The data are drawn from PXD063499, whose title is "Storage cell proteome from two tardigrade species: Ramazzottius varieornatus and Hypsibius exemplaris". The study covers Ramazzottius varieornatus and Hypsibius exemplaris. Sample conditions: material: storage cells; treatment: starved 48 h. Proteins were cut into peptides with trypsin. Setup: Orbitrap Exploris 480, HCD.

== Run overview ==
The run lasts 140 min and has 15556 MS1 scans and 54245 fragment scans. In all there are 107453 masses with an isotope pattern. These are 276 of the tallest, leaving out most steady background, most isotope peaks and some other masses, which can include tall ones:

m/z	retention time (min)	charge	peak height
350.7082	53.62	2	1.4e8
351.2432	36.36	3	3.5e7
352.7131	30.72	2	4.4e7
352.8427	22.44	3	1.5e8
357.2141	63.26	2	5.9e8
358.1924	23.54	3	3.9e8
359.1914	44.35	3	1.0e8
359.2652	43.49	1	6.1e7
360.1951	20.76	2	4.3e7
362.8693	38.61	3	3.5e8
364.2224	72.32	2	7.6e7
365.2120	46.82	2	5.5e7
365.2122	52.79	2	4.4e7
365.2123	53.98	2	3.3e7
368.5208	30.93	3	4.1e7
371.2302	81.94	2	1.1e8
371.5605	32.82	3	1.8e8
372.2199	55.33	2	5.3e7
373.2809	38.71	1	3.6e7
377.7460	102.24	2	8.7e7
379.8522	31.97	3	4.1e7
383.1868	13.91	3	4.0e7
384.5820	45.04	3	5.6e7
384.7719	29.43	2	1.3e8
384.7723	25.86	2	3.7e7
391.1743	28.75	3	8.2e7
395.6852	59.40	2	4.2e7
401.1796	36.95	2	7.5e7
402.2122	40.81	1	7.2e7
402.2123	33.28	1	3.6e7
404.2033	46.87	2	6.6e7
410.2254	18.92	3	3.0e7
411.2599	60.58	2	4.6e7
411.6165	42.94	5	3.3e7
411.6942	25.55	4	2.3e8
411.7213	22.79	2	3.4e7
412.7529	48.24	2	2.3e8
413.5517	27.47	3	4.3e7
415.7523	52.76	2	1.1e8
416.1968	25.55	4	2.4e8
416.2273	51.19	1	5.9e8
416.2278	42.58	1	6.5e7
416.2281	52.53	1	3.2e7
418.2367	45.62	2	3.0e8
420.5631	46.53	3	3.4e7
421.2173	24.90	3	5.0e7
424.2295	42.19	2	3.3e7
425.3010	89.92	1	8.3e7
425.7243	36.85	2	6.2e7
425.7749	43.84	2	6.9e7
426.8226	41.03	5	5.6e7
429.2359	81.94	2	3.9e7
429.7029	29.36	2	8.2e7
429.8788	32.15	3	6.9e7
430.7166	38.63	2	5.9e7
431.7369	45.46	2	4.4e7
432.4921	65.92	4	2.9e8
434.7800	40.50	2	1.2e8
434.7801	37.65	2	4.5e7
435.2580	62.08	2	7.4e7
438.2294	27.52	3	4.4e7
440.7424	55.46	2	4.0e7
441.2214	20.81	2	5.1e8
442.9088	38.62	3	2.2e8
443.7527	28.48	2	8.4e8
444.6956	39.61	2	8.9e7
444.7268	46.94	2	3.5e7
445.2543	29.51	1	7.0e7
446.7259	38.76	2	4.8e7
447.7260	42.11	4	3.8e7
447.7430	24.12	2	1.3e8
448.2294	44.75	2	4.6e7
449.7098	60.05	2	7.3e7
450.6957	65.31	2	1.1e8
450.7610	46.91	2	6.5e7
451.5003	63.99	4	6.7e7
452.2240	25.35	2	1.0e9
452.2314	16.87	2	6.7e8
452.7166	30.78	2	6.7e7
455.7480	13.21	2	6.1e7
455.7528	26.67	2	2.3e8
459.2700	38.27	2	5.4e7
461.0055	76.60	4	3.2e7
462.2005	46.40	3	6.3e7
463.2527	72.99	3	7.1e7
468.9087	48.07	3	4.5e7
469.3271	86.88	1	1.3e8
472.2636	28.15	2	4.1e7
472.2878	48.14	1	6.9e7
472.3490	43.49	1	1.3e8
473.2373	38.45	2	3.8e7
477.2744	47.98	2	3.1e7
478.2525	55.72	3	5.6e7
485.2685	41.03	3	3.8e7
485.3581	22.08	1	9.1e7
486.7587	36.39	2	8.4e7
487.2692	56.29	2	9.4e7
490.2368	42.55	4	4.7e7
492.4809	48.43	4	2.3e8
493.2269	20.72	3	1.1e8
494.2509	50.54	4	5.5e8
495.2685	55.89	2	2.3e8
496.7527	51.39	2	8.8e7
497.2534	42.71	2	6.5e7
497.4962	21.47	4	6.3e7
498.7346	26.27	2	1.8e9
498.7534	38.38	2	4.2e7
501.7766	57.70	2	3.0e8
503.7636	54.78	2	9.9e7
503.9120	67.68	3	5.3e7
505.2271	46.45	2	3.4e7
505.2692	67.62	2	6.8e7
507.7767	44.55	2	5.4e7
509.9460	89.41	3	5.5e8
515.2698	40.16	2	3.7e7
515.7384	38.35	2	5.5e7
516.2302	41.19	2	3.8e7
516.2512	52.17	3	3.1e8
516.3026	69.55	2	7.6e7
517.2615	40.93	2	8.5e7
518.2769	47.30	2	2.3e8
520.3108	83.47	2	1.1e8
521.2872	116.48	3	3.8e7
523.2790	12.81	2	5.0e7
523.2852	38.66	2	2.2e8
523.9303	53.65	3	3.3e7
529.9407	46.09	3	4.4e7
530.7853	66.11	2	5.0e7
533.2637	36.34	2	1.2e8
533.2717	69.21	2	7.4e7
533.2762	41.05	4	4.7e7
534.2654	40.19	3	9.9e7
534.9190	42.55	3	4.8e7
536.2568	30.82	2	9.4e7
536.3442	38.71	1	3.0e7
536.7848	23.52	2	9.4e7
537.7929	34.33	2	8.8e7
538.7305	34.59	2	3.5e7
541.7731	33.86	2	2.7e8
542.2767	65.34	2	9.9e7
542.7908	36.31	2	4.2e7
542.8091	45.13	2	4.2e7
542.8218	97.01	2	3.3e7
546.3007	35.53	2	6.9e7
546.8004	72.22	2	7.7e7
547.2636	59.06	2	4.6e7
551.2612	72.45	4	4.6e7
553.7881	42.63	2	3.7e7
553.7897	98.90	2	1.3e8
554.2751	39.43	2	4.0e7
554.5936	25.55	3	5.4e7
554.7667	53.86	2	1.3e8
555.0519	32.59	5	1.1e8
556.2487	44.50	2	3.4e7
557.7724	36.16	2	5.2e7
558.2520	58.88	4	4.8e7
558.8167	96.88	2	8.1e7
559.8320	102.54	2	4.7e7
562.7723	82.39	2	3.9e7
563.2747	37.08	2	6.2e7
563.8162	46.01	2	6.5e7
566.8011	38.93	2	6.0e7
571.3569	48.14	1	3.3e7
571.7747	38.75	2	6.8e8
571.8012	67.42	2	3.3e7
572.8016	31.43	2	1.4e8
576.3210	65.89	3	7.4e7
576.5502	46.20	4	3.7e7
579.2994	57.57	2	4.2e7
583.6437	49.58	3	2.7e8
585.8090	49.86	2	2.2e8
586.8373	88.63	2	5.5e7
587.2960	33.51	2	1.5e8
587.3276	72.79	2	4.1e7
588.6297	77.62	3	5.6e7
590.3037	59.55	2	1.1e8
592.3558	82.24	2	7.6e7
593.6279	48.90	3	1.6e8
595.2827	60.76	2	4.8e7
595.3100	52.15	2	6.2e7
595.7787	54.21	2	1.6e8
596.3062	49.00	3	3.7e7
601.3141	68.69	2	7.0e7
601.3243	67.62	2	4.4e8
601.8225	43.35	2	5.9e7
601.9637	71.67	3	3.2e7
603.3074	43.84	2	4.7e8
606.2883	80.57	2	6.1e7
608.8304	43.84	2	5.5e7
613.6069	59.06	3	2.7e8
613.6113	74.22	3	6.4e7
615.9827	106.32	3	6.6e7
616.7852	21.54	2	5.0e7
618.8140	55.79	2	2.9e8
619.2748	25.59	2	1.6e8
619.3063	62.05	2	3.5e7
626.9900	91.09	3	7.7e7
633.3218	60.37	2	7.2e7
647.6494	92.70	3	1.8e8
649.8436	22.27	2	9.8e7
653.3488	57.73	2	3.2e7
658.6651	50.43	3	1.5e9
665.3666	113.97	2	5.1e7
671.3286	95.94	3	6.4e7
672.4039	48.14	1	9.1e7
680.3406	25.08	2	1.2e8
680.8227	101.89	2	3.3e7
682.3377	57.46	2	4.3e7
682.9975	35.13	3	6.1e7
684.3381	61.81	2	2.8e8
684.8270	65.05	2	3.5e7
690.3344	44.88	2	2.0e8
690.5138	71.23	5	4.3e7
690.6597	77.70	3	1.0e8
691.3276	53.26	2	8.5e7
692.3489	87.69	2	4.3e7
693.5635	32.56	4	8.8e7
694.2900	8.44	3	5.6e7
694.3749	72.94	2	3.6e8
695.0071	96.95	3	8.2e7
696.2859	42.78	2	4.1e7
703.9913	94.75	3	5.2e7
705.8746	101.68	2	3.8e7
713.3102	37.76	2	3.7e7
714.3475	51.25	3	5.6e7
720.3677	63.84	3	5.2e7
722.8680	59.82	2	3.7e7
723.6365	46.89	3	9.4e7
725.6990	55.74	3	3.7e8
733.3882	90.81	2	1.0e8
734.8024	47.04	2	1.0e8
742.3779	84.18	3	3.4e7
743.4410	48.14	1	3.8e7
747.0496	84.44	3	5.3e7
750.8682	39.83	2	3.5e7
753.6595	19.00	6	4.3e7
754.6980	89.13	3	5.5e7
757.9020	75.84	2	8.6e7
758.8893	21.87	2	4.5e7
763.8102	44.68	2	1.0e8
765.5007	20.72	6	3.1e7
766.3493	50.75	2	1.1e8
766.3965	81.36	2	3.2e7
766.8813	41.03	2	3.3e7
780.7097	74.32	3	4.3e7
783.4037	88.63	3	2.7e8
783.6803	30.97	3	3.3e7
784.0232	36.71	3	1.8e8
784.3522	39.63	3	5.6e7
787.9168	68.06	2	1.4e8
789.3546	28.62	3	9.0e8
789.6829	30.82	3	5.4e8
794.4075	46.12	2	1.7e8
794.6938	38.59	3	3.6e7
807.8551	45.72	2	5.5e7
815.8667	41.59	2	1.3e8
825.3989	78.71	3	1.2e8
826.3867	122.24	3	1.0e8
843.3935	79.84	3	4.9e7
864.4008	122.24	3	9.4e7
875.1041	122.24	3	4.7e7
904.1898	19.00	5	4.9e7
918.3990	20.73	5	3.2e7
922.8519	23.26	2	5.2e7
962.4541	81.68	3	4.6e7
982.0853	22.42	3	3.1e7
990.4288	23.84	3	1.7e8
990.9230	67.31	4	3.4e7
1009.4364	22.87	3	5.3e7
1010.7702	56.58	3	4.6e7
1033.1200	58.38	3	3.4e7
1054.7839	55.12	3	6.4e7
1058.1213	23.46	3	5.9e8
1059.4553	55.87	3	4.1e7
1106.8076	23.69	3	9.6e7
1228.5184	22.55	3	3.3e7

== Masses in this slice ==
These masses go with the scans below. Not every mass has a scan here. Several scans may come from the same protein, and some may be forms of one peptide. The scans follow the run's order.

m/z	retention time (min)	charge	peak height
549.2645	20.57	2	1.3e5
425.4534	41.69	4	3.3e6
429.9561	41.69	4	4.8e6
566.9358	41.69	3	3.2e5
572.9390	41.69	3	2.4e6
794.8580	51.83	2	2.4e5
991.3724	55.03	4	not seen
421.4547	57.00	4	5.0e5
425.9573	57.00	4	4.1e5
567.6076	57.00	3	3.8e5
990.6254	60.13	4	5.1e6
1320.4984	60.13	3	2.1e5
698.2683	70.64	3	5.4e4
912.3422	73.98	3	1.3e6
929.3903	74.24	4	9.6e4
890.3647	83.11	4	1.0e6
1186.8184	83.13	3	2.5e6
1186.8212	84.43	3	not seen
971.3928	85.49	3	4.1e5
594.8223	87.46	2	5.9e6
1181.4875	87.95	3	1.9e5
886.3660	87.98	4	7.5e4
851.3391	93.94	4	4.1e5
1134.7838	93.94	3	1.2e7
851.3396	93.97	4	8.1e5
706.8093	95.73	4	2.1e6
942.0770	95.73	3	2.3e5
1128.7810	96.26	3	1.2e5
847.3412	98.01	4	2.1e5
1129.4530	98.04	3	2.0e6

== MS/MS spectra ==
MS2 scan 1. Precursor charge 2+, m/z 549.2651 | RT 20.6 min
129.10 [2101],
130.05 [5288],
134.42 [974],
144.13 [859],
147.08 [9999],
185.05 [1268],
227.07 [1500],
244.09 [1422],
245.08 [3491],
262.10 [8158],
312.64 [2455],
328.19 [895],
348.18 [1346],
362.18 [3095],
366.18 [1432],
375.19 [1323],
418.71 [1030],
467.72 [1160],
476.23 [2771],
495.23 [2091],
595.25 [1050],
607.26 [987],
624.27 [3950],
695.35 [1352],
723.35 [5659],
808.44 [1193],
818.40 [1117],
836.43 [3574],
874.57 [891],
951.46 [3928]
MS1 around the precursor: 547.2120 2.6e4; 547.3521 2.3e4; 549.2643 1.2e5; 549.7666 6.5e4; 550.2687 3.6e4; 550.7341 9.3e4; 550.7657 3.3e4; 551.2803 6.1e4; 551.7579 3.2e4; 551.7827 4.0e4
Matched peaks: y1-NH3 = 130.05, y1 = 147.08, y2-H2O = 244.09, y2-NH3 = 245.08, y2 = 262.10, b5++ = 312.64, VLD internal = 328.19, b6++ = 362.18, HEV internal = 366.18, y3 = 375.19, b7++ = 418.71, b8-NH3++ = 467.72, b8++ = 476.23, b4 = 495.23, b5-NH3 = 607.26, b5 = 624.27, a6 = 695.35, b6 = 723.35, a7 = 808.44, b7 = 836.43, b8 = 951.46
Match: KNDHEVLDQ
Chance of being right: 99%
Competing matches: n/a

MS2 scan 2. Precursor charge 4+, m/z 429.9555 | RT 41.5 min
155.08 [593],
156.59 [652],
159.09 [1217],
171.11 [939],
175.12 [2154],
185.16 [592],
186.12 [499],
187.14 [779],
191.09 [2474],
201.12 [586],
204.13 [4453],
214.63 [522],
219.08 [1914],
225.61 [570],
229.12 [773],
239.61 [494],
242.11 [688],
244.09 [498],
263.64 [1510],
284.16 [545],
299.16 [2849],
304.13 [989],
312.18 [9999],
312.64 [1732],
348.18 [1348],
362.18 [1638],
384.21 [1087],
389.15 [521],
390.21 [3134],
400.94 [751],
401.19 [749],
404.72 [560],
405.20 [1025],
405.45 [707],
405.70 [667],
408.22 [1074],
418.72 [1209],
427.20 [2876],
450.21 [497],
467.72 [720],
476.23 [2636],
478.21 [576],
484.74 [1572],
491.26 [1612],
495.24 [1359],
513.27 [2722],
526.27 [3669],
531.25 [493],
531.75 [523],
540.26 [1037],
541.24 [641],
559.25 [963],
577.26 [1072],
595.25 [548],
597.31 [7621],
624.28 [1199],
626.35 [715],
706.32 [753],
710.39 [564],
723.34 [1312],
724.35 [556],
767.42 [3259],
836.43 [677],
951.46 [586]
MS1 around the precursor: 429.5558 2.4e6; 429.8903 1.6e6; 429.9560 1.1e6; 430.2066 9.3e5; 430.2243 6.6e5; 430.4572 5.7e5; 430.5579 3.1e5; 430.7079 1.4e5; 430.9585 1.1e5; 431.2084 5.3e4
Against scan 1, this peptide measures about 619.28 Da heavier. Shared peaks include that scan's b5, b5++, b6, b6++, b7, b7++, b8 and b8++.
Matched peaks: imm(W) = 159.09, y2-H2O = 186.12, y2 = 204.13, b4-NH3++ = 239.61, b5-NH3++ = 304.13, b5++ = 312.64, b6++ = 362.18, y3 = 390.21, b7++ = 418.72, b8-NH3++ = 467.72, b8++ = 476.23, b4-NH3 = 478.21, y4 = 491.26, b4 = 495.24, b9-H2O++ = 531.25, b9-NH3++ = 531.75, b9++ = 540.26, b5 = 624.28, b6-NH3 = 706.32, b6 = 723.34, b7 = 836.43, b8 = 951.46
Match: KNDHEVLDQM(+15.99)TWGK
Chance of being right: 99%
Competing matches: n/a
Likely co-fragmented peptide: M(+15.99)ASTIGIAVDHR (3+, m/z 429.56): y1 = 175.12, b2 = 219.08, y2 = 312.18, y3 = 427.20, y4 = 526.27, b6 = 577.26, y5 = 597.31, y7 = 767.42

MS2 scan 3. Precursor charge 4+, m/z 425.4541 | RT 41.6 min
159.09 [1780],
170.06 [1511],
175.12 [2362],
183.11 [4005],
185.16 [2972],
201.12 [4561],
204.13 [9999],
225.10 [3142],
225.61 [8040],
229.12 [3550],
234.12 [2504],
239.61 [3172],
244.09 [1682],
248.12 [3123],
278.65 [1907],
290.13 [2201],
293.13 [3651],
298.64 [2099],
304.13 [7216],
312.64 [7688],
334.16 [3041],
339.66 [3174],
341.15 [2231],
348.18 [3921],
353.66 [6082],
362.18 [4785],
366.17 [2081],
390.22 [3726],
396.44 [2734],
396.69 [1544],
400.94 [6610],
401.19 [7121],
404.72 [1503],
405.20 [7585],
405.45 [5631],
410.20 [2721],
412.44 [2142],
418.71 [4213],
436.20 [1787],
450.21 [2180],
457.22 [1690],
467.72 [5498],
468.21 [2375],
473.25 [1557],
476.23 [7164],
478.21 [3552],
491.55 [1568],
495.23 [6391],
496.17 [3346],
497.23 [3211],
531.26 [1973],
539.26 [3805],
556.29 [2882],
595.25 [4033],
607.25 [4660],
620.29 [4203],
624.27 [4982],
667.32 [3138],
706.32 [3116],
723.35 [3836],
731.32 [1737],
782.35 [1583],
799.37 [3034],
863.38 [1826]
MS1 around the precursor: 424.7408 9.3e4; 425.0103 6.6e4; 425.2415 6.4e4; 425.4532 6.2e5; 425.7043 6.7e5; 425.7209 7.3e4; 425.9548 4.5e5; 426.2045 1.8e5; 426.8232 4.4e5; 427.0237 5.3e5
Against scan 2, the neutral mass is about 18.01 Da lighter. Recurring here: that scan's b5, b5++, b6, b6++, b7++, b8++, y2 and y3. Moved by the same mass: scan 2's y4 to 473.25.
Matched peaks: imm(W) = 159.09, EV-CO internal = 201.12, y2 = 204.13, EV internal = 229.12, b4-NH3++ = 239.61, DQ internal = 244.09, b4++ = 248.12, b5-NH3++ = 304.13, b5++ = 312.64, b3-NH3 = 341.15, b6-NH3++ = 353.66, b6++ = 362.18, y3 = 390.22, b7-NH3++ = 410.20, b7++ = 418.71, b8-NH3++ = 467.72, y4 = 473.25, b8++ = 476.23, b4-NH3 = 478.21, b4 = 495.23, b9-H2O++ = 531.26, y5-CH4SO = 556.29, b5-NH3 = 607.25, y5 = 620.29, b5 = 624.27, b6-NH3 = 706.32, b6 = 723.35, y6-NH3 = 731.32, y7-CH4SO = 799.37, y7 = 863.38
Match: KNDHEVLDQM(+15.99)T(-18.01)WGK
Chance of being right: 90%
Competing matches: n/a

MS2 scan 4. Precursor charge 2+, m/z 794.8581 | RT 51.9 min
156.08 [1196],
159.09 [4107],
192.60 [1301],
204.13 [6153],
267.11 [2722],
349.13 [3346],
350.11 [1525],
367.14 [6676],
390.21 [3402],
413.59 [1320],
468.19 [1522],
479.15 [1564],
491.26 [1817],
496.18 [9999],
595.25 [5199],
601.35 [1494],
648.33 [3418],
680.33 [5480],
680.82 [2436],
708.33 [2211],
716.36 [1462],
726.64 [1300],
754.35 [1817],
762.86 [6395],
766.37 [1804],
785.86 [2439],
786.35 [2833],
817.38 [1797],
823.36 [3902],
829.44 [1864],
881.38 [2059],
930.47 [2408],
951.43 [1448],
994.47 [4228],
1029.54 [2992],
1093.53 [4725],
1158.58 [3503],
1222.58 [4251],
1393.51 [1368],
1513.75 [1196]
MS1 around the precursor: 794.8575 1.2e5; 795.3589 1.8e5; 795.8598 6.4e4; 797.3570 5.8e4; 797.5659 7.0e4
Compared with scan 2, the neutral mass is about 128.09 Da lighter. Recurring here: that scan's y2, y3 and y4. Moved by the same mass: that scan's b4 to 367.14 (b3 here), b5 to 496.18 (b4 here), b6 to 595.25 (b5 here), b7 to 708.33 (b6 here), b8 to 823.36 (b7 here).
Matched peaks: imm(W) = 159.09, y2 = 204.13, HE internal = 267.11, b3-H2O = 349.13, b3-NH3 = 350.11, b3 = 367.14, y3 = 390.21, a4 = 468.19, b4-NH3 = 479.15, y4 = 491.26, b4 = 496.18, b5 = 595.25, y11-CH4SO++ = 648.33, y11++ = 680.33, b6 = 708.33, parent-CH4SO++ = 762.86, y6 = 766.37, parent-H2O++ = 785.86, parent-NH3++ = 786.35, y7-CH4SO = 817.38, b7 = 823.36, y7 = 881.38, y8-CH4SO = 930.47, b8 = 951.43, y8 = 994.47, y9-CH4SO = 1029.54, y9 = 1093.53, y10-CH4SO = 1158.58, y10 = 1222.58
Match: NDHEVLDQM(+15.99)TWGK
Chance of being right: 99%
Competing matches: n/a

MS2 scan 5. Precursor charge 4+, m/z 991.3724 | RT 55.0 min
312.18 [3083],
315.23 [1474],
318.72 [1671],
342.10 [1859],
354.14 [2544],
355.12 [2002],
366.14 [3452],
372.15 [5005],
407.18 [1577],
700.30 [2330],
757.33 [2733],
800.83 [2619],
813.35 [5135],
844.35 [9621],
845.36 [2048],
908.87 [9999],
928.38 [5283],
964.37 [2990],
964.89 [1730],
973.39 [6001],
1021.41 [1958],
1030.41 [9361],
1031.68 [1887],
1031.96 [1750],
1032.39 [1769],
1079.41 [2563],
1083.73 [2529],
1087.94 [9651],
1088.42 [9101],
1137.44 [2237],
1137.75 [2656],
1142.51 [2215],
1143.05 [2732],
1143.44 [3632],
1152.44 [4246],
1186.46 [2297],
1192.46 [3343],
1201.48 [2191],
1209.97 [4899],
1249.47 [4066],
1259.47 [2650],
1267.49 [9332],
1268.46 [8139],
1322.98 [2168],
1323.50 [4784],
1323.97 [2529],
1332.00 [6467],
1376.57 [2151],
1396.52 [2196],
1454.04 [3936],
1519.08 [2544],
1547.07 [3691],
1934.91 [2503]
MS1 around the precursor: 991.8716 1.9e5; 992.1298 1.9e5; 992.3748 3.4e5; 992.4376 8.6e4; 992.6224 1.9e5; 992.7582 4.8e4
Matched peaks: y2 = 312.18, y9+++ = 372.15, y6++ = 407.18, y11++ = 700.30, y12++ = 757.33, y13++ = 800.83, y6 = 813.35, y14++ = 844.35, y15++ = 908.87, y7 = 928.38, y16-H2O++ = 964.37, y16-NH3++ = 964.89, y16++ = 973.39, y17-H2O++ = 1021.41, y17++ = 1030.41, y18-NH3++ = 1079.41, y18++ = 1087.94, y19-H2O++ = 1143.44, y19++ = 1152.44, y20++ = 1209.97, y21++ = 1267.49, y22-H2O++ = 1322.98, y22-NH3++ = 1323.50, y22++ = 1332.00, y23++ = 1396.52, y24++ = 1454.04, y26++ = 1547.07
Match: N(+0.98)SSTFGSWGEDEEDDEDNEESSNREADDNEEEHR picked at isotope +2
Chance of being right: 85%
Competing matches: NSSTFGSWGEDEEDDEDNEESSNREADDNEEEHR picked at isotope +3 [5%]
Deamidation and a 13C precursor both add about 1 Da.

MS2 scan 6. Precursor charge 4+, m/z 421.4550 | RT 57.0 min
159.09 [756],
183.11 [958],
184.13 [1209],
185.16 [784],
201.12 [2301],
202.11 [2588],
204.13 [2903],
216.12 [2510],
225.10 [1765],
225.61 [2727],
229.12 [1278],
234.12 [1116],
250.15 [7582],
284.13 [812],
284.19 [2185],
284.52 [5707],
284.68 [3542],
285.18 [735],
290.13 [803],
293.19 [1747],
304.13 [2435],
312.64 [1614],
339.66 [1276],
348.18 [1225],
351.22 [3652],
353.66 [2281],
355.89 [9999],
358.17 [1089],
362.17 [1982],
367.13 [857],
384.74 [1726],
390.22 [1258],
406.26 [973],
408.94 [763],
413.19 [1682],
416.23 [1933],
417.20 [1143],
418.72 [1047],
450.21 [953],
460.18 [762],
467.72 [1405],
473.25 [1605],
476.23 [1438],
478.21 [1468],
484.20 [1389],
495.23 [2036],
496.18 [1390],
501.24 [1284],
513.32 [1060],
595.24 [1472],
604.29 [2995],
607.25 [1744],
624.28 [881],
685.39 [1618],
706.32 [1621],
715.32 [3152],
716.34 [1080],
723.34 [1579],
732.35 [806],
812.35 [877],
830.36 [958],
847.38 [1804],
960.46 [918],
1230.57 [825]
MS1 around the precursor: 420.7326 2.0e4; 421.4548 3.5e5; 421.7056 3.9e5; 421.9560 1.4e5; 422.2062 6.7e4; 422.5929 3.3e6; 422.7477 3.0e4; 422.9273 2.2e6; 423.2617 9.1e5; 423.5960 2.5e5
Against scan 3, the neutral mass is about 16.00 Da lighter. The peaks in common include that scan's b5++, b6, b6++, b7++, b8++, y2, y3 and y4. Moved by the same mass: that scan's y5 to 604.29, y7 to 847.38.
Matched peaks: imm(W) = 159.09, y2 = 204.13, b5-NH3++ = 304.13, b5++ = 312.64, b6-NH3++ = 353.66, b3 = 358.17, b6++ = 362.17, y3 = 390.22, parent-NH3++++ = 417.20, b7++ = 418.72, b8-NH3++ = 467.72, y4 = 473.25, b8++ = 476.23, b4-NH3 = 478.21, b4 = 495.23, NDHE internal = 496.18, y5 = 604.29, b5-NH3 = 607.25, b5 = 624.28, b6-NH3 = 706.32, y6-NH3 = 715.32, b6 = 723.34, y6 = 732.35, y7-NH3 = 830.36, y7 = 847.38, y8 = 960.46
Match: KNDHEVLDQMT(-18.01)WGK
Chance of being right: 90%
Competing matches: n/a

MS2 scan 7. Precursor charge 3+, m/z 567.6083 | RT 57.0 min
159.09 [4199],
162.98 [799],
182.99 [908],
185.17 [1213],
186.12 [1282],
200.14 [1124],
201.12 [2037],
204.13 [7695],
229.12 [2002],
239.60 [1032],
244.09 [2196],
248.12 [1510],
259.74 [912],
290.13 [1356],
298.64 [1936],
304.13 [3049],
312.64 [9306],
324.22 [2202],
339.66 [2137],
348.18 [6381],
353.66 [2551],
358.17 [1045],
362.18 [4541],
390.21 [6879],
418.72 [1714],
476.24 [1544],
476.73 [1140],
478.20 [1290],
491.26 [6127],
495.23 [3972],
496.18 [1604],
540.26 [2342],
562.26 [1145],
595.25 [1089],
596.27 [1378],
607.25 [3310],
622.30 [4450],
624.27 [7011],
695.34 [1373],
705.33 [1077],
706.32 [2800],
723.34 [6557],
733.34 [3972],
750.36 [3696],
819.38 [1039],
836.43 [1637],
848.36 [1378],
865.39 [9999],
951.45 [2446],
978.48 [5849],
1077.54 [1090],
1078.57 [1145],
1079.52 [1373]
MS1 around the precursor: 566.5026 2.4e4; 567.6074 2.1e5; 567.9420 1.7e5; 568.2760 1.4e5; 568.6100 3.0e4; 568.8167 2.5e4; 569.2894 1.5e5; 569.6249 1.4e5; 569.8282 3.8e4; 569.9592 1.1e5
Compared with scan 2, the neutral mass is about 15.99 Da lighter. The peaks in common include scan 2's b7, b7++, b8, b8++, b9++, y2, y3 and y4.
Matched peaks: imm(W) = 159.09, y2-H2O = 186.12, EV-CO internal = 201.12, y2 = 204.13, EV internal = 229.12, b4-NH3++ = 239.60, DQ internal = 244.09, b4++ = 248.12, b5-NH3++ = 304.13, b5++ = 312.64, b6-NH3++ = 353.66, b3 = 358.17, b6++ = 362.18, y3 = 390.21, b7++ = 418.72, b8++ = 476.24, b4-NH3 = 478.20, y4 = 491.26, b4 = 495.23, NDHE internal = 496.18, b9++ = 540.26, b5-NH3 = 607.25, y5 = 622.30, b5 = 624.27, a6 = 695.34, b6-H2O = 705.33, b6-NH3 = 706.32, b6 = 723.34, y6-NH3 = 733.34, y6 = 750.36, b7 = 836.43, y7-NH3 = 848.36, y7 = 865.39, b8 = 951.45, y8 = 978.48, y9 = 1077.54, b9 = 1079.52
Match: KNDHEVLDQMTWGK
Chance of being right: 99%
Competing matches: n/a

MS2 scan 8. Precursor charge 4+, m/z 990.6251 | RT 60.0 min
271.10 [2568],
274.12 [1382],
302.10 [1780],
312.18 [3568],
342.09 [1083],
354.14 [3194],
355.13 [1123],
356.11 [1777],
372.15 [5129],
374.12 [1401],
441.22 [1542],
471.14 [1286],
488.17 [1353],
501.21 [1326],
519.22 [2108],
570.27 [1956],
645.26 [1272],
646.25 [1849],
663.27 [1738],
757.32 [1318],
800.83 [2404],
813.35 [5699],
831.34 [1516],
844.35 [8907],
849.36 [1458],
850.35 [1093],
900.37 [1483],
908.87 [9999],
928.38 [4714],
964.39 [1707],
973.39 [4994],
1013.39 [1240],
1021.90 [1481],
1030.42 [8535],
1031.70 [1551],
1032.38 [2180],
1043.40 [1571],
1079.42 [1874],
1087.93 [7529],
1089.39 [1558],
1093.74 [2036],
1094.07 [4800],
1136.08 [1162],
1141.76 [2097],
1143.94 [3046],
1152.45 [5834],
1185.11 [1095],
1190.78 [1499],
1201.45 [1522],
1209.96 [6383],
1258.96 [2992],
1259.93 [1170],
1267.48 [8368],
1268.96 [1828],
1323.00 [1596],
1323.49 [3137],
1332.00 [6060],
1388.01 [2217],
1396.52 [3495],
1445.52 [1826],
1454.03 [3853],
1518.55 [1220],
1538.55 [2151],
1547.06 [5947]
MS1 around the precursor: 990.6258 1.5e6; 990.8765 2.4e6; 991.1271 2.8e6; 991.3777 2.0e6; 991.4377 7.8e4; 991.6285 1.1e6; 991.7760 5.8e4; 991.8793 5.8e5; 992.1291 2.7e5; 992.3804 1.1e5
Matched peaks: b3-H2O = 271.10, SW internal = 274.12, GED internal = 302.10, y2 = 312.18, EDE-H2O internal = 356.11, y9+++ = 372.15, EDE internal = 374.12, y3 = 441.22, WGED internal = 488.17, b5-H2O = 519.22, y4 = 570.27, b7-H2O = 663.27, y12++ = 757.32, y13++ = 800.83, y6 = 813.35, y14++ = 844.35, b8-H2O = 849.36, y15-NH3++ = 900.37, y15++ = 908.87, y7 = 928.38, y16-H2O++ = 964.39, y16++ = 973.39, y17-NH3++ = 1021.90, y17++ = 1030.42, y8 = 1043.40, y18-NH3++ = 1079.42, y18++ = 1087.93, y27+++ = 1093.74, y27+++ M+1 = 1094.07, y29+++ = 1141.76, y19-NH3++ = 1143.94, y19++ = 1152.45, y30+++ = 1190.78, y20-NH3++ = 1201.45, y20++ = 1209.96, y21-NH3++ = 1258.96, y21++ = 1267.48, y22-H2O++ = 1323.00, y22-NH3++ = 1323.49, y22++ = 1332.00, y23-NH3++ = 1388.01, y23++ = 1396.52, y24-NH3++ = 1445.52, y24++ = 1454.03, y25++ = 1518.55, y26-NH3++ = 1538.55, y26++ = 1547.06
Match: NSSTFGSWGEDEEDDEDNEESSNREADDNEEEHR
Chance of being right: 99%
Competing matches: n/a

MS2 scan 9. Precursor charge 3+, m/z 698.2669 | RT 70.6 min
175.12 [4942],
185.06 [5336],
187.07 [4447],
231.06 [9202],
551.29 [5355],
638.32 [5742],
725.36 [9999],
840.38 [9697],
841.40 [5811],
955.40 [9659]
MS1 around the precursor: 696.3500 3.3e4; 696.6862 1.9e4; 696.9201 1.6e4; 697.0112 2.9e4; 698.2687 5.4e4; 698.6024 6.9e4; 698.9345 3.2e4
Matched peaks: y1 = 175.12, GE internal = 187.07, b2 = 231.06, y4 = 551.29, y5 = 638.32, y6 = 725.36, y7 = 840.38, y8 = 955.40
Match: DDGEDFDNETDDSSFQTR
Chance of being right: 90%
Competing matches: n/a

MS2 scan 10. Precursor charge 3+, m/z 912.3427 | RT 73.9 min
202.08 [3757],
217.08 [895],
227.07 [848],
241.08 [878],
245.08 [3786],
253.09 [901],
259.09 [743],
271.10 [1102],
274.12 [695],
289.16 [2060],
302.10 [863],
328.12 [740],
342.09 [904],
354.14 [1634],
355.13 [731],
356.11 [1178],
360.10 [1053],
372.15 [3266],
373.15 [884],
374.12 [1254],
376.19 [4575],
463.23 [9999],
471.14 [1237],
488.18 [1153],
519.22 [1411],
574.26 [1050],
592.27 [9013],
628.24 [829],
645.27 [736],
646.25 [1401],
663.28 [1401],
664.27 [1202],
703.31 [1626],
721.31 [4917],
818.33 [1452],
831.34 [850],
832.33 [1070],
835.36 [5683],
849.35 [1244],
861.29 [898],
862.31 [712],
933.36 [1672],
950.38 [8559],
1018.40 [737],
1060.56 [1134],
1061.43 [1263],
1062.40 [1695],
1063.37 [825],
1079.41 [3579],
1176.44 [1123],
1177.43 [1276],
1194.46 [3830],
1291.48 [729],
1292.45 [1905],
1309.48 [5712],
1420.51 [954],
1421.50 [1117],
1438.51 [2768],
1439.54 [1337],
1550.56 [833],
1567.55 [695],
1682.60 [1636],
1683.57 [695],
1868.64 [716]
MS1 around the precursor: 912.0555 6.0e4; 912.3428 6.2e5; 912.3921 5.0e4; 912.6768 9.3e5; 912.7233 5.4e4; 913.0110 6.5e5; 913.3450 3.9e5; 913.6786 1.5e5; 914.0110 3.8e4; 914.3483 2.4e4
Matched peaks: b2 = 202.08, ES internal = 217.08, ED-H2O internal = 227.07, EE-H2O internal = 241.08, ED internal = 245.08, EE internal = 259.09, b3-H2O = 271.10, SW internal = 274.12, y2 = 289.16, GED internal = 302.10, EDD-H2O internal = 342.09, EDD internal = 360.10, b4-H2O = 372.15, EDE internal = 374.12, y3 = 376.19, y4 = 463.23, WGED internal = 488.18, b5-H2O = 519.22, y5-H2O = 574.26, y5 = 592.27, b7-H2O = 663.28, y6-H2O = 703.31, y6 = 721.31, y7-NH3 = 818.33, y7 = 835.36, b8-H2O = 849.35, y8-NH3 = 933.36, y8 = 950.38, y9-H2O = 1061.43, y9-NH3 = 1062.40, y9 = 1079.41, y10-H2O = 1176.44, y10-NH3 = 1177.43, y10 = 1194.46, y11-H2O = 1291.48, y11-NH3 = 1292.45, y11 = 1309.48, y12-H2O = 1420.51, y12-NH3 = 1421.50, y12 = 1438.51, y13 = 1567.55, y14 = 1682.60, y16 = 1868.64
Match: NSSTFGSWGEDEEDDEDNEESSNR
Chance of being right: 99%
Competing matches: n/a

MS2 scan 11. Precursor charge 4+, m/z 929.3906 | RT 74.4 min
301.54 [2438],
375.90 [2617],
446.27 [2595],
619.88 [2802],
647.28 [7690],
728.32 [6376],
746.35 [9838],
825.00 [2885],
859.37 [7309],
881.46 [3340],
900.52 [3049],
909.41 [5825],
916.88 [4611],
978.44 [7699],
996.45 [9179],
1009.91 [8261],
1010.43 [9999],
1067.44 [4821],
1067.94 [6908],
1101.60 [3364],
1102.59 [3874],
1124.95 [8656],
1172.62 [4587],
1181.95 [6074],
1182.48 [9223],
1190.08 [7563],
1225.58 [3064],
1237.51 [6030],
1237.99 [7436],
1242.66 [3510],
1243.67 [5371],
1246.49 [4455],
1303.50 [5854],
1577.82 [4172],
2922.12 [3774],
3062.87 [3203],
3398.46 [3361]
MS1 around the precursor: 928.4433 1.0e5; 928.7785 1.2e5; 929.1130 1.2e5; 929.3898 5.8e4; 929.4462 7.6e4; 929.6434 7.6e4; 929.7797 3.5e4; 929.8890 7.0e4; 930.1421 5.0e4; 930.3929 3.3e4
Matched peaks: b5 = 647.28, y12++ = 728.32, b6 = 746.35, y14++ = 859.37, y7 = 881.46, b7 = 909.41, y15++ = 916.88, b8-H2O = 978.44, b8 = 996.45, y17++ = 1009.91, y18++ = 1067.44, y18++ M+1 = 1067.94, y19++ = 1124.95, y20++ = 1181.95, y22++ = 1303.50
Match: RM(+15.99)VEDVYSLDQNDDGEDFDNETDDSSFQTRR
Chance of being right: 90%
Competing matches: n/a

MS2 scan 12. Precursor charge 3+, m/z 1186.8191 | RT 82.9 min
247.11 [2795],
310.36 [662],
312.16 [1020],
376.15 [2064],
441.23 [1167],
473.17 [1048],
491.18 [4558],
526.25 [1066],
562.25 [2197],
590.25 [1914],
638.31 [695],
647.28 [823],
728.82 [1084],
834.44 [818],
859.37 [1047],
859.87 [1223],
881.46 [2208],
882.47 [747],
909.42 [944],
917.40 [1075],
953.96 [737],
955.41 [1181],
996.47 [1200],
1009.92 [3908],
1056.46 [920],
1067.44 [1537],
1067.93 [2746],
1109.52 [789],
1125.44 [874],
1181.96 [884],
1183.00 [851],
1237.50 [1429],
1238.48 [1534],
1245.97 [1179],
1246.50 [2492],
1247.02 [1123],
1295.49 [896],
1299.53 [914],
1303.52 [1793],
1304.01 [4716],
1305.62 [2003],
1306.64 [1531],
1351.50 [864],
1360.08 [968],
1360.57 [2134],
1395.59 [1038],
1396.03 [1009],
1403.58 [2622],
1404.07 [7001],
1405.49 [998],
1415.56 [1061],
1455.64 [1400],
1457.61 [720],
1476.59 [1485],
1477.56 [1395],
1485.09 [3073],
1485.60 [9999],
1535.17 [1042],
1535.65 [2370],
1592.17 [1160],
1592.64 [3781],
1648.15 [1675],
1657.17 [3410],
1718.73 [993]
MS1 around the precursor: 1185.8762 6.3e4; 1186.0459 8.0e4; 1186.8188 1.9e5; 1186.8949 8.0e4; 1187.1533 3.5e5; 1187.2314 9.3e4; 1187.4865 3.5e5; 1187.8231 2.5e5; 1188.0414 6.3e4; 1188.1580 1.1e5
Against scan 11, the neutral mass is about 156.10 Da lighter. Recurring here: that scan's y7, y14++, y17++, y18++, y20++ and y22++. Shifted by that mass: that scan's b5 to 491.18 (b4 here), b6 to 590.25 (b5 here).
Matched peaks: b2 = 247.11, b3-CH4SO = 312.16, b3 = 376.15, y7++ = 441.23, b4-H2O = 473.17, b4 = 491.18, b5-CH4SO = 526.25, a5 = 562.25, b5 = 590.25, y14++ = 859.37, y14++ M+1 = 859.87, y7 = 881.46, y8 = 996.47, y17++ = 1009.92, y18++ = 1067.44, y18++ M+1 = 1067.93, y20++ = 1181.96, y21-NH3++ = 1237.50, y21++ = 1245.97, y22++ = 1303.52, y22++ M+1 = 1304.01, y23++ = 1360.08, y24++ = 1403.58, y24++ M+1 = 1404.07, y12 = 1455.64, y25-NH3++ = 1476.59, y25++ = 1485.09, y25++ M+1 = 1485.60, y27++ = 1592.17, y28-NH3++ = 1648.15
Match: M(+15.99)VEDVYSLDQNDDGEDFDNETDDSSFQTRR
Chance of being right: 99%
Competing matches: n/a

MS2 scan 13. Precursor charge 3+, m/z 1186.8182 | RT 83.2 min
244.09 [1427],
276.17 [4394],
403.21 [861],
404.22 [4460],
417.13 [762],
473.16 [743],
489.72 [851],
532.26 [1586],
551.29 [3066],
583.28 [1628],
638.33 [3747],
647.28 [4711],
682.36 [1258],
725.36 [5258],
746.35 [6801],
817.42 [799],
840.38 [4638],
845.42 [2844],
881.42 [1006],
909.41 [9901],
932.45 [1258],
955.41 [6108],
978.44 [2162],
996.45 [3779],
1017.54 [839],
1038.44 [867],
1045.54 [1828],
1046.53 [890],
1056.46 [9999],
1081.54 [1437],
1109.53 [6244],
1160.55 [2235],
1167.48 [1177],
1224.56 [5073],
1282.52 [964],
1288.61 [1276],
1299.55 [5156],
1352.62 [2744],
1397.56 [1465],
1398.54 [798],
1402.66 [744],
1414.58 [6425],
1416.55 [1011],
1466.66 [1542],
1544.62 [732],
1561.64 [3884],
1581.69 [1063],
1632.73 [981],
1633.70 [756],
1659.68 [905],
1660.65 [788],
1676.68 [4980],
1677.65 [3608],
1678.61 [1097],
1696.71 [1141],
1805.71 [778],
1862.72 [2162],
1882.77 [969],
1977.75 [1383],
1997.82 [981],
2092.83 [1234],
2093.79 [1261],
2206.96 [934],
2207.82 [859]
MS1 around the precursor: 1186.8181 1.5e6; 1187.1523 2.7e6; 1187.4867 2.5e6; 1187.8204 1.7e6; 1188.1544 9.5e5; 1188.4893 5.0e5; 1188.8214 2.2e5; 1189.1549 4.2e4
Against scan 11, the neutral mass is about 156.10 Da lighter. Shared peaks include that scan's b5, b6, b7 and b8. Moved by the same mass: scan 11's y7 to 725.36 (y6 here).
Matched peaks: DQ internal = 244.09, y2 = 276.17, b3 = 403.21, y3 = 404.22, DDGE internal = 417.13, DQND internal = 473.16, b8-H2O++ = 489.72, b4 = 532.26, y4 = 551.29, b5-CH4SO = 583.28, y5 = 638.33, b5 = 647.28, b6-CH4SO = 682.36, y6 = 725.36, b6 = 746.35, y7 = 840.38, b7-CH4SO = 845.42, a7 = 881.42, b7 = 909.41, b8-CH4SO = 932.45, y8 = 955.41, b8-H2O = 978.44, b8 = 996.45, y9-H2O = 1038.44, b9-CH4SO = 1045.54, y9 = 1056.46, a9 = 1081.54, b9 = 1109.53, b10-CH4SO = 1160.55, y10-H2O = 1167.48, b10 = 1224.56, y11-NH3 = 1282.52, b11-CH4SO = 1288.61, y11 = 1299.55, b11 = 1352.62, y12-NH3 = 1397.56, y24-NH3++ = 1398.54, b12-CH4SO = 1402.66, y12 = 1414.58, b12 = 1466.66, y13-NH3 = 1544.62, y13 = 1561.64, b13 = 1581.69, y14 = 1676.68, b14 = 1696.71, y15 = 1805.71, y16 = 1862.72, b16 = 1882.77, y17 = 1977.75, b17 = 1997.82
Match: RM(+15.99)VEDVYSLDQNDDGEDFDNETDDSSFQTR
Chance of being right: 99%
Competing matches: n/a

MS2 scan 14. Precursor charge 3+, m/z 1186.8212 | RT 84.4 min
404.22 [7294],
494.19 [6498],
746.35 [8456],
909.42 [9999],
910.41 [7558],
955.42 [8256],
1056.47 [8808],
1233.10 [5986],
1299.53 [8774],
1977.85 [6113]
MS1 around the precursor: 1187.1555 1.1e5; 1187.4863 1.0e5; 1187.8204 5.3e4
The same precursor as scan 13. The peaks in common include that scan's b6, b7, y3, y8, y9 and y11.
Matched peaks: y3 = 404.22, b6 = 746.35, b7 = 909.42, y8 = 955.42, y9 = 1056.47, y11 = 1299.53
Match: RM(+15.99)VEDVYSLDQNDDGEDFDNETDDSSFQTR
Chance of being right: 60%
Competing matches: anything else [40%]

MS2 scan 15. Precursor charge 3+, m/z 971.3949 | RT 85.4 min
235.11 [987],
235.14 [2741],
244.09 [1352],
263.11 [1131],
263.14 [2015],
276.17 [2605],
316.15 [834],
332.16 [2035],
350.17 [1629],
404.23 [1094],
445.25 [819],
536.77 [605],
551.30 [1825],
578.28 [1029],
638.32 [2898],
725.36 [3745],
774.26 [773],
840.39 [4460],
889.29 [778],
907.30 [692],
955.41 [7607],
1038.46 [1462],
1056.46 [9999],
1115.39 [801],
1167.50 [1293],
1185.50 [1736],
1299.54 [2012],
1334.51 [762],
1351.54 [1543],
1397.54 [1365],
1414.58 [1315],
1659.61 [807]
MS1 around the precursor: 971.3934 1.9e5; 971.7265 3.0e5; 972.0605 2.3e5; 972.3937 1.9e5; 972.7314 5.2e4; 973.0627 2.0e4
Compared with scan 9, this peptide measures about 819.38 Da heavier. Shared peaks include that scan's y4, y5, y6, y7 and y8.
Matched peaks: SF internal = 235.11, a2 = 235.14, DQ internal = 244.09, DF internal = 263.11, b2 = 263.14, y2 = 276.17, SLD internal = 316.15, b3-H2O = 332.16, b3 = 350.17, y3 = 404.23, b4-H2O = 445.25, y4 = 551.30, b5 = 578.28, y5 = 638.32, y6 = 725.36, y7 = 840.39, y8 = 955.41, y9-H2O = 1038.46, y9 = 1056.46, y10-H2O = 1167.50, y10 = 1185.50, y11 = 1299.54, b12-NH3 = 1334.51, b12 = 1351.54, y12-NH3 = 1397.54, y12 = 1414.58
Match: VYSLDQNDDGEDFDNETDDSSFQTR
Chance of being right: 99%
Competing matches: n/a

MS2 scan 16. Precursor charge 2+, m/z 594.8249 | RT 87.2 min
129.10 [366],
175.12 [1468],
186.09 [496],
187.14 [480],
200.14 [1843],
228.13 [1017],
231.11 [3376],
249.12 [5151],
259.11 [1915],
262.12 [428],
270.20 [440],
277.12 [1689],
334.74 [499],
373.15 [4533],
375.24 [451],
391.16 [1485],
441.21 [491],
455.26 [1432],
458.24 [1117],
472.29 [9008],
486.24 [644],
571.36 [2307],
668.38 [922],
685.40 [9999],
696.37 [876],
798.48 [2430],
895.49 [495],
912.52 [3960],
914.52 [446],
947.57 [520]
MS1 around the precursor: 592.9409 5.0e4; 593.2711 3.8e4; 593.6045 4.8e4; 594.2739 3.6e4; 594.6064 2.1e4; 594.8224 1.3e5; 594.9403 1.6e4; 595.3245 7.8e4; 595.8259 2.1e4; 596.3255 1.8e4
Matched peaks: y1 = 175.12, NI-CO internal = 200.14, NI internal = 228.13, a2 = 249.12, b2-H2O = 259.11, FN internal = 262.12, b2 = 277.12, b3-H2O = 373.15, y3 = 375.24, b3 = 391.16, y4-NH3 = 455.26, y4 = 472.29, y5 = 571.36, y6-NH3 = 668.38, y6 = 685.40, y7 = 798.48, y8 = 912.52
Match: EFNINVPSLR
Chance of being right: 99%
Competing matches: n/a

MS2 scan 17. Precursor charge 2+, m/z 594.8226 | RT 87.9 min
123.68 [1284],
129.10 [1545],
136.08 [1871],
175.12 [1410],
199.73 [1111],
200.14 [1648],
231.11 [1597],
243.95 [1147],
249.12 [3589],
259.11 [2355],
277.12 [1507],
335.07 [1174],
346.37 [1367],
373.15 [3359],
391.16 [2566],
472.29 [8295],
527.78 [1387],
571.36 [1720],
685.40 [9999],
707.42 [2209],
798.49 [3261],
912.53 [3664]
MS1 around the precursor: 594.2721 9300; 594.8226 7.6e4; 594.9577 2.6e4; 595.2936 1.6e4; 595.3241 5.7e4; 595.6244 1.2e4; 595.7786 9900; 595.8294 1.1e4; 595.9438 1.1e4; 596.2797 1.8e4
The same precursor as scan 16. Shared peaks include that scan's b2, b3, y1, y4, y5, y6, y7 and y8.
Matched peaks: y1 = 175.12, a2 = 249.12, b2-H2O = 259.11, b2 = 277.12, b3-H2O = 373.15, b3 = 391.16, y4 = 472.29, y5 = 571.36, y6 = 685.40, y7 = 798.49, y8 = 912.53
Match: EFNINVPSLR
Chance of being right: 99%
Competing matches: n/a

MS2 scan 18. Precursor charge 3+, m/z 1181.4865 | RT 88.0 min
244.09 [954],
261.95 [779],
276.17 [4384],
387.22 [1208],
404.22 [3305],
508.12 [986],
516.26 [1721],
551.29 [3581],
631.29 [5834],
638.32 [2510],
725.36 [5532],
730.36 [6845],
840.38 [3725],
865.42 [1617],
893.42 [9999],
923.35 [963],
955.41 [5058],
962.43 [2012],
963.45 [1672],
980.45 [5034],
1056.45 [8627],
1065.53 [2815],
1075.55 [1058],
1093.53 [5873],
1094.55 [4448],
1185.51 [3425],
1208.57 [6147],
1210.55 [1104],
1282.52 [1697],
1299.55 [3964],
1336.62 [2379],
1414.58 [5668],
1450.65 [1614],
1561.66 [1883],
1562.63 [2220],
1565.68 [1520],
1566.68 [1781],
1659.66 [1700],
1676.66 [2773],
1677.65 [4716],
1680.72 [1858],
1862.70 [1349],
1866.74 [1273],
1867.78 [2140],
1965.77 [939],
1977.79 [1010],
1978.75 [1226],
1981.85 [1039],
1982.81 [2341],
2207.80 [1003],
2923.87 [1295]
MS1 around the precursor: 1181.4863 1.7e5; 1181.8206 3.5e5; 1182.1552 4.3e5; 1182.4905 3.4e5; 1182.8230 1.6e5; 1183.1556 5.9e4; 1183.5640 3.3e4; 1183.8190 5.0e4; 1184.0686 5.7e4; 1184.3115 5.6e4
Relative to scan 13, the neutral mass is about 16.00 Da lighter. The peaks in common include scan 13's y8, y9, y11, y12, y13, y14, y16 and y17. Moved by the same mass: that scan's b3 to 387.22, b4 to 516.26, b5 to 631.29, b6 to 730.36, b7 to 893.42.
Matched peaks: DQ internal = 244.09, y2 = 276.17, b3 = 387.22, y3 = 404.22, b4 = 516.26, y4 = 551.29, b5 = 631.29, y5 = 638.32, y6 = 725.36, b6 = 730.36, y7 = 840.38, a7 = 865.42, b7 = 893.42, y16-NH3++ = 923.35, y8 = 955.41, b8-H2O = 962.43, b8 = 980.45, y9 = 1056.45, a9 = 1065.53, b9 = 1093.53, y10 = 1185.51, b10 = 1208.57, y11-NH3 = 1282.52, y11 = 1299.55, b11 = 1336.62, y12 = 1414.58, b12 = 1450.65, y13 = 1561.66, b13 = 1565.68, b13 M+1 = 1566.68, y14-NH3 = 1659.66, y14 = 1676.66, y14 M+1 = 1677.65, b14 = 1680.72, y16 = 1862.70, y17 = 1977.79, b17 = 1981.85
Match: RMVEDVYSLDQNDDGEDFDNETDDSSFQTR
Chance of being right: 99%
Competing matches: n/a

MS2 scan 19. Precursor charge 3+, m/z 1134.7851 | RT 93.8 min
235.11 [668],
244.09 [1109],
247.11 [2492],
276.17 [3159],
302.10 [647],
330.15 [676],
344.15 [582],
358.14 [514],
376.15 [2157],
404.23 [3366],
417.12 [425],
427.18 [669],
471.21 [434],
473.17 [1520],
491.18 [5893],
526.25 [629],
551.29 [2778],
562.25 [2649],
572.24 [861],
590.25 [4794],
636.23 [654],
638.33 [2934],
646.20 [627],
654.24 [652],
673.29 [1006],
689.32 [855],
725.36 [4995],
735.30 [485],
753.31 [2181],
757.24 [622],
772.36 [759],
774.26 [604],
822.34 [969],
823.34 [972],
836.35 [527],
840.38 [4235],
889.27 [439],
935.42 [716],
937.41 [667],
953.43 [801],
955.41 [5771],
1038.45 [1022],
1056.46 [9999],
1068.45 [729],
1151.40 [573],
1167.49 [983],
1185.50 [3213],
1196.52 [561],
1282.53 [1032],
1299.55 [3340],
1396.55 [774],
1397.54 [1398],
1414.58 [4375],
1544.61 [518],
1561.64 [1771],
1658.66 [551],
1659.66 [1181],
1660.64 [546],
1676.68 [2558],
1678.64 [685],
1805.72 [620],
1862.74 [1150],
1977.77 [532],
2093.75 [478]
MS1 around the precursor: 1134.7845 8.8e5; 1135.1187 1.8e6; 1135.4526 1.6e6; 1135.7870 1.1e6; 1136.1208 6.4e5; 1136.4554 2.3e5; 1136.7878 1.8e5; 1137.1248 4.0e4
Relative to scan 13, the neutral mass is about 156.10 Da lighter. Recurring here: that scan's y9, y11, y12, y13, y14, y15, y16 and y17. Moved by the same mass: scan 13's b3 to 247.11 (b2 here), b4 to 376.15 (b3 here), b5 to 491.18 (b4 here), b6 to 590.25 (b5 here), b7 to 753.31 (b6 here).
Matched peaks: SF internal = 235.11, DQ internal = 244.09, b2 = 247.11, y2 = 276.17, DGE internal = 302.10, VED internal = 344.15, DQN internal = 358.14, b3 = 376.15, y3 = 404.23, DDGE internal = 417.12, b4-CH4SO = 427.18, b4-H2O = 473.17, b4 = 491.18, b5-CH4SO = 526.25, y4 = 551.29, a5 = 562.25, b5-H2O = 572.24, b5 = 590.25, y5 = 638.33, b6-CH4SO = 689.32, y6 = 725.36, b6-H2O = 735.30, b6 = 753.31, y7 = 840.38, b8-H2O = 935.42, b8 = 953.43, y8 = 955.41, y9-H2O = 1038.45, y9 = 1056.46, b9 = 1068.45, y10-H2O = 1167.49, y10 = 1185.50, b10 = 1196.52, y11-NH3 = 1282.53, y11 = 1299.55, y12-H2O = 1396.55, y12-NH3 = 1397.54, y12 = 1414.58, y13-NH3 = 1544.61, y13 = 1561.64, y14-H2O = 1658.66, y14 = 1676.68, y15 = 1805.72, y16 = 1862.74, y17 = 1977.77
Match: M(+15.99)VEDVYSLDQNDDGEDFDNETDDSSFQTR
Chance of being right: 99%
Competing matches: n/a

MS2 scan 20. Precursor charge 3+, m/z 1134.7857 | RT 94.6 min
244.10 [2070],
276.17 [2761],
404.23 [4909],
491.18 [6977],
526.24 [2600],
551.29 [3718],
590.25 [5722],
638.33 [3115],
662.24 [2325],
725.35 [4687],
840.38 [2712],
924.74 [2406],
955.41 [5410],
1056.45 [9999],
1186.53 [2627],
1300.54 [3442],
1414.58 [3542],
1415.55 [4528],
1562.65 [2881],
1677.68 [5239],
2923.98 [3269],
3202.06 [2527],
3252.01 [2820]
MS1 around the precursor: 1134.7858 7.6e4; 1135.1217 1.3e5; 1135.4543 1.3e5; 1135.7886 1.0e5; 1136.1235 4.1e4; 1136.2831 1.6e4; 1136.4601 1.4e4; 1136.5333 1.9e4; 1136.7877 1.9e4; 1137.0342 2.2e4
The same precursor as scan 19. Shared peaks include that scan's y3, y4, y5, y6, y7, y8, y9 and y12.
Matched peaks: y2 = 276.17, y3 = 404.23, b4 = 491.18, y4 = 551.29, b5 = 590.25, y5 = 638.33, y6 = 725.35, y7 = 840.38, y8 = 955.41, y9 = 1056.45, y12 = 1414.58
Match: M(+15.99)VEDVYSLDQNDDGEDFDNETDDSSFQTR
Chance of being right: 90%
Competing matches: n/a

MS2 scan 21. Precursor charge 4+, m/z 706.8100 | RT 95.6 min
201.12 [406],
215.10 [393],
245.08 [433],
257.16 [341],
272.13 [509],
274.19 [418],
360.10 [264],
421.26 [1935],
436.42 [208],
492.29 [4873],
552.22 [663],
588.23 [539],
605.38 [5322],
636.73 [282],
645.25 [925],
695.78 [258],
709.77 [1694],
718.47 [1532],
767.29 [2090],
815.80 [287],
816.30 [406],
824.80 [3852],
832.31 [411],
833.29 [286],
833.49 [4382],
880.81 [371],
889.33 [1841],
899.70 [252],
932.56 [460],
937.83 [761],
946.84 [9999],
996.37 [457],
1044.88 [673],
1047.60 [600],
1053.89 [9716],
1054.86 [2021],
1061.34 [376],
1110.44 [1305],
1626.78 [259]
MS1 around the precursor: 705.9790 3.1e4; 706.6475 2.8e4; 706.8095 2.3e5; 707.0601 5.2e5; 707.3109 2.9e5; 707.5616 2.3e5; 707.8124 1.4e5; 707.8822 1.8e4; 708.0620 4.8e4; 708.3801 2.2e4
Matched peaks: DV internal = 215.10, DE internal = 245.08, y2-NH3 = 257.16, b2 = 272.13, y2 = 274.19, DED internal = 360.10, y3 = 421.26, y4 = 492.29, b9++ = 552.22, b5 = 588.23, y5 = 605.38, b11-NH3++ = 636.73, b11++ = 645.25, b12++ = 709.77, y6 = 718.47, b13++ = 767.29, b14-H2O++ = 815.80, b14-H2O++ M+1 = 816.30, b14++ = 824.80, b7 = 832.31, y7 = 833.49, b15-NH3++ = 880.81, b15++ = 889.33, y8 = 932.56, b16-H2O++ = 937.83, b16++ = 946.84, b17++ = 996.37, b18-H2O++ = 1044.88, b18++ = 1053.89
Match: RDSNDEDRDGEEDDEDVDILAFVR
Chance of being right: 99%
Competing matches: n/a

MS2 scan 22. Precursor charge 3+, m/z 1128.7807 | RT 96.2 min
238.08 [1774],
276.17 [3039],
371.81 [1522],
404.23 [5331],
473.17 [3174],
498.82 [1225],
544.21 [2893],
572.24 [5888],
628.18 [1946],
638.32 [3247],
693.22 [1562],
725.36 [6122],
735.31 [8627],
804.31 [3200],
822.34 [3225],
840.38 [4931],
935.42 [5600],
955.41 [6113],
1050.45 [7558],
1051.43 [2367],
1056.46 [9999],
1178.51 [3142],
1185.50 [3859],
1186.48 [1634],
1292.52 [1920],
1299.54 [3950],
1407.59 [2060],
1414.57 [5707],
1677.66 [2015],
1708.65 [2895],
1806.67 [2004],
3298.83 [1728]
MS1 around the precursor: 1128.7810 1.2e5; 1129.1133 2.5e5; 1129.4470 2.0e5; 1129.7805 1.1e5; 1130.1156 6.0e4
Matched peaks: y2 = 276.17, y3 = 404.23, b4 = 473.17, b5 = 572.24, y5 = 638.32, y6 = 725.36, b6 = 735.31, b7-H2O = 804.31, b7 = 822.34, y7 = 840.38, b8 = 935.42, y8 = 955.41, b9 = 1050.45, y9 = 1056.46, b10 = 1178.51, y10 = 1185.50, y11 = 1299.54, b12 = 1407.59, y12 = 1414.57, b15 = 1708.65, b16-NH3 = 1806.67
Match: M(+15.99)VE(-18.01)DVYSLDQNDDGEDFDNETDDSSFQTR
Chance of being right: 45%
Competing matches: M(+15.99)VED(-18.01)VYSLDQNDDGEDFDNETDDSSFQTR [40%]
The fragments leave the site open.

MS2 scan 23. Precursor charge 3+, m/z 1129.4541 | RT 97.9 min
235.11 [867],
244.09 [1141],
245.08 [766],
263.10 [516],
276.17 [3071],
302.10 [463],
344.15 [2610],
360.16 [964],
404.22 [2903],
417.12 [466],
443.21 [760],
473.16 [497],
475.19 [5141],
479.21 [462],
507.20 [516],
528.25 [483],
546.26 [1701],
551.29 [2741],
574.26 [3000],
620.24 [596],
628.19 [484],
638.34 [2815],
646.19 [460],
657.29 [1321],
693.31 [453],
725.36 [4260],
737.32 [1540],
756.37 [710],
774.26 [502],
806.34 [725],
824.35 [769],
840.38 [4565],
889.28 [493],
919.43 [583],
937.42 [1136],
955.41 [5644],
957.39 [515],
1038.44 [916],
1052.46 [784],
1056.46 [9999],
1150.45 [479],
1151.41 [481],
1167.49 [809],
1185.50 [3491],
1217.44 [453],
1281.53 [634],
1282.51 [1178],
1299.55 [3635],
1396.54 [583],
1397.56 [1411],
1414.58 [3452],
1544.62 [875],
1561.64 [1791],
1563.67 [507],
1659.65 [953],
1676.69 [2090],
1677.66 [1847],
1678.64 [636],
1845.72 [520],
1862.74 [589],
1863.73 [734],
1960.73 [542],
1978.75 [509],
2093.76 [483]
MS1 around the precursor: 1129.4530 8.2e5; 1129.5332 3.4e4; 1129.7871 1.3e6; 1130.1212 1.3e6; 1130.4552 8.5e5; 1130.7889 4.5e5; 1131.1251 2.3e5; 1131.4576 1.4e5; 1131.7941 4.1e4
Relative to scan 19, the neutral mass is about 15.99 Da lighter. The peaks in common include scan 19's y7, y8, y9, y10, y11, y12, y13 and y16. Moved by the same mass: that scan's b3 to 360.16, b4 to 475.19, b5 to 574.26, b6 to 737.32, b9 to 1052.46.
Matched peaks: SF internal = 235.11, DQ internal = 244.09, ED internal = 245.08, DF internal = 263.10, y2 = 276.17, DGE internal = 302.10, VED internal = 344.15, b3 = 360.16, y3 = 404.22, DDGE internal = 417.12, VEDV internal = 443.21, DQND internal = 473.16, b4 = 475.19, YSLD internal = 479.21, EDVY internal = 507.20, a5 = 546.26, y4 = 551.29, b5 = 574.26, y6 = 725.36, b6 = 737.32, b7-H2O = 806.34, b7 = 824.35, y7 = 840.38, b8-H2O = 919.43, y8 = 955.41, y9-H2O = 1038.44, b9 = 1052.46, y9 = 1056.46, y10-H2O = 1167.49, y10 = 1185.50, y11-H2O = 1281.53, y11-NH3 = 1282.51, y11 = 1299.55, y12 = 1414.58, y13-NH3 = 1544.62, y13 = 1561.64, y14-NH3 = 1659.65, y16-NH3 = 1845.72, y16 = 1862.74, y16 M+1 = 1863.73, y17-NH3 = 1960.73
Match: MVEDVYSLDQNDDGEDFDNETDDSSFQTR
Chance of being right: 99%
Competing matches: n/a

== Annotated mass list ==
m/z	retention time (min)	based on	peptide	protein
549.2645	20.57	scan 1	KNDHEVLDQ	Vitellogenin domain-containing protein (A0A1D1UL60)
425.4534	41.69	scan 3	KNDHEVLDQM(+15.99)T(-18.01)WGK	Vitellogenin domain-containing protein (A0A1D1UL60)
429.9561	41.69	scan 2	KNDHEVLDQM(+15.99)TWGK	Vitellogenin domain-containing protein (A0A1D1UL60)
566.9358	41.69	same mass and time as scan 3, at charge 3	KNDHEVLDQM(+15.99)T(-18.01)WGK	Vitellogenin domain-containing protein (A0A1D1UL60)
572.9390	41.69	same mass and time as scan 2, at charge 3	KNDHEVLDQM(+15.99)TWGK	Vitellogenin domain-containing protein (A0A1D1UL60)
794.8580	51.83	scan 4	NDHEVLDQM(+15.99)TWGK	Vitellogenin domain-containing protein (A0A1D1UL60)
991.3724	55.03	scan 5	N(+0.98)SSTFGSWGEDEEDDEDNEESSNREADDNEEEHR picked at isotope +2	Vitellogenin domain-containing protein (A0A1D1UL60)
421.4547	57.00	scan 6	KNDHEVLDQMT(-18.01)WGK	Vitellogenin domain-containing protein (A0A1D1UL60)
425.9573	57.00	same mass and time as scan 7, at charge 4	KNDHEVLDQMTWGK	Vitellogenin domain-containing protein (A0A1D1UL60)
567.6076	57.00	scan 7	KNDHEVLDQMTWGK	Vitellogenin domain-containing protein (A0A1D1UL60)
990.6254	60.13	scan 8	NSSTFGSWGEDEEDDEDNEESSNREADDNEEEHR	Vitellogenin domain-containing protein (A0A1D1UL60)
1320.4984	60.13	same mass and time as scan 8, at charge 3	NSSTFGSWGEDEEDDEDNEESSNREADDNEEEHR	Vitellogenin domain-containing protein (A0A1D1UL60)
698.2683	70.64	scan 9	DDGEDFDNETDDSSFQTR	Vitellogenin domain-containing protein (A0A1D1UL60)
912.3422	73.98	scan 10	NSSTFGSWGEDEEDDEDNEESSNR	Vitellogenin domain-containing protein (A0A1D1UL60)
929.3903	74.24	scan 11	RM(+15.99)VEDVYSLDQNDDGEDFDNETDDSSFQTRR	Vitellogenin domain-containing protein (A0A1D1UL60)
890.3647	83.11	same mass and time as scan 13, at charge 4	RM(+15.99)VEDVYSLDQNDDGEDFDNETDDSSFQTR	Vitellogenin domain-containing protein (A0A1D1UL60)
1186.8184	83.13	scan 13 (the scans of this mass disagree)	RM(+15.99)VEDVYSLDQNDDGEDFDNETDDSSFQTR	Vitellogenin domain-containing protein (A0A1D1UL60)
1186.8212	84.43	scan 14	RM(+15.99)VEDVYSLDQNDDGEDFDNETDDSSFQTR (uncertain)	Vitellogenin domain-containing protein (A0A1D1UL60), if the peptide is right
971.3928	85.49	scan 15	VYSLDQNDDGEDFDNETDDSSFQTR	Vitellogenin domain-containing protein (A0A1D1UL60)
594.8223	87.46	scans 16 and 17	EFNINVPSLR	Vitellogenin domain-containing protein (A0A1D1UL60)
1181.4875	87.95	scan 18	RMVEDVYSLDQNDDGEDFDNETDDSSFQTR	Vitellogenin domain-containing protein (A0A1D1UL60)
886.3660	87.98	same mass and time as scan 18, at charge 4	RMVEDVYSLDQNDDGEDFDNETDDSSFQTR	Vitellogenin domain-containing protein (A0A1D1UL60)
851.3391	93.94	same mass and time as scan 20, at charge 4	M(+15.99)VEDVYSLDQNDDGEDFDNETDDSSFQTR	Vitellogenin domain-containing protein (A0A1D1UL60)
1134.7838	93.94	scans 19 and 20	M(+15.99)VEDVYSLDQNDDGEDFDNETDDSSFQTR	Vitellogenin domain-containing protein (A0A1D1UL60)
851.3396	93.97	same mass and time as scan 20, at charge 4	M(+15.99)VEDVYSLDQNDDGEDFDNETDDSSFQTR	Vitellogenin domain-containing protein (A0A1D1UL60)
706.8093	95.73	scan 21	RDSNDEDRDGEEDDEDVDILAFVR	Vitellogenin domain-containing protein (A0A1D1UL60)
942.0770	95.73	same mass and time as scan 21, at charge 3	RDSNDEDRDGEEDDEDVDILAFVR	Vitellogenin domain-containing protein (A0A1D1UL60)
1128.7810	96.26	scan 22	M(+15.99)VE(-18.01)DVYSLDQNDDGEDFDNETDDSSFQTR (site uncertain)	Vitellogenin domain-containing protein (A0A1D1UL60)
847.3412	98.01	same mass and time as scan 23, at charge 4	MVEDVYSLDQNDDGEDFDNETDDSSFQTR	Vitellogenin domain-containing protein (A0A1D1UL60)
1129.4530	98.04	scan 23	MVEDVYSLDQNDDGEDFDNETDDSSFQTR	Vitellogenin domain-containing protein (A0A1D1UL60)

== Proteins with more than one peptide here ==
- Scans 1, 2, 3, 4, 5, 6, 7, 8, 9, 10, 11, 12, 13, 15, 16, 17, 18, 19, 20, 21, 22 and 23: 13 peptides of Vitellogenin domain-containing protein (RvY_01091-1, A0A1D1UL60). These scans cover residues 1007-1016, 1024-1054, 1064-1097, 1127-1140 and 1147-1170 of its 3233 residues. Scan 14 may belong here too.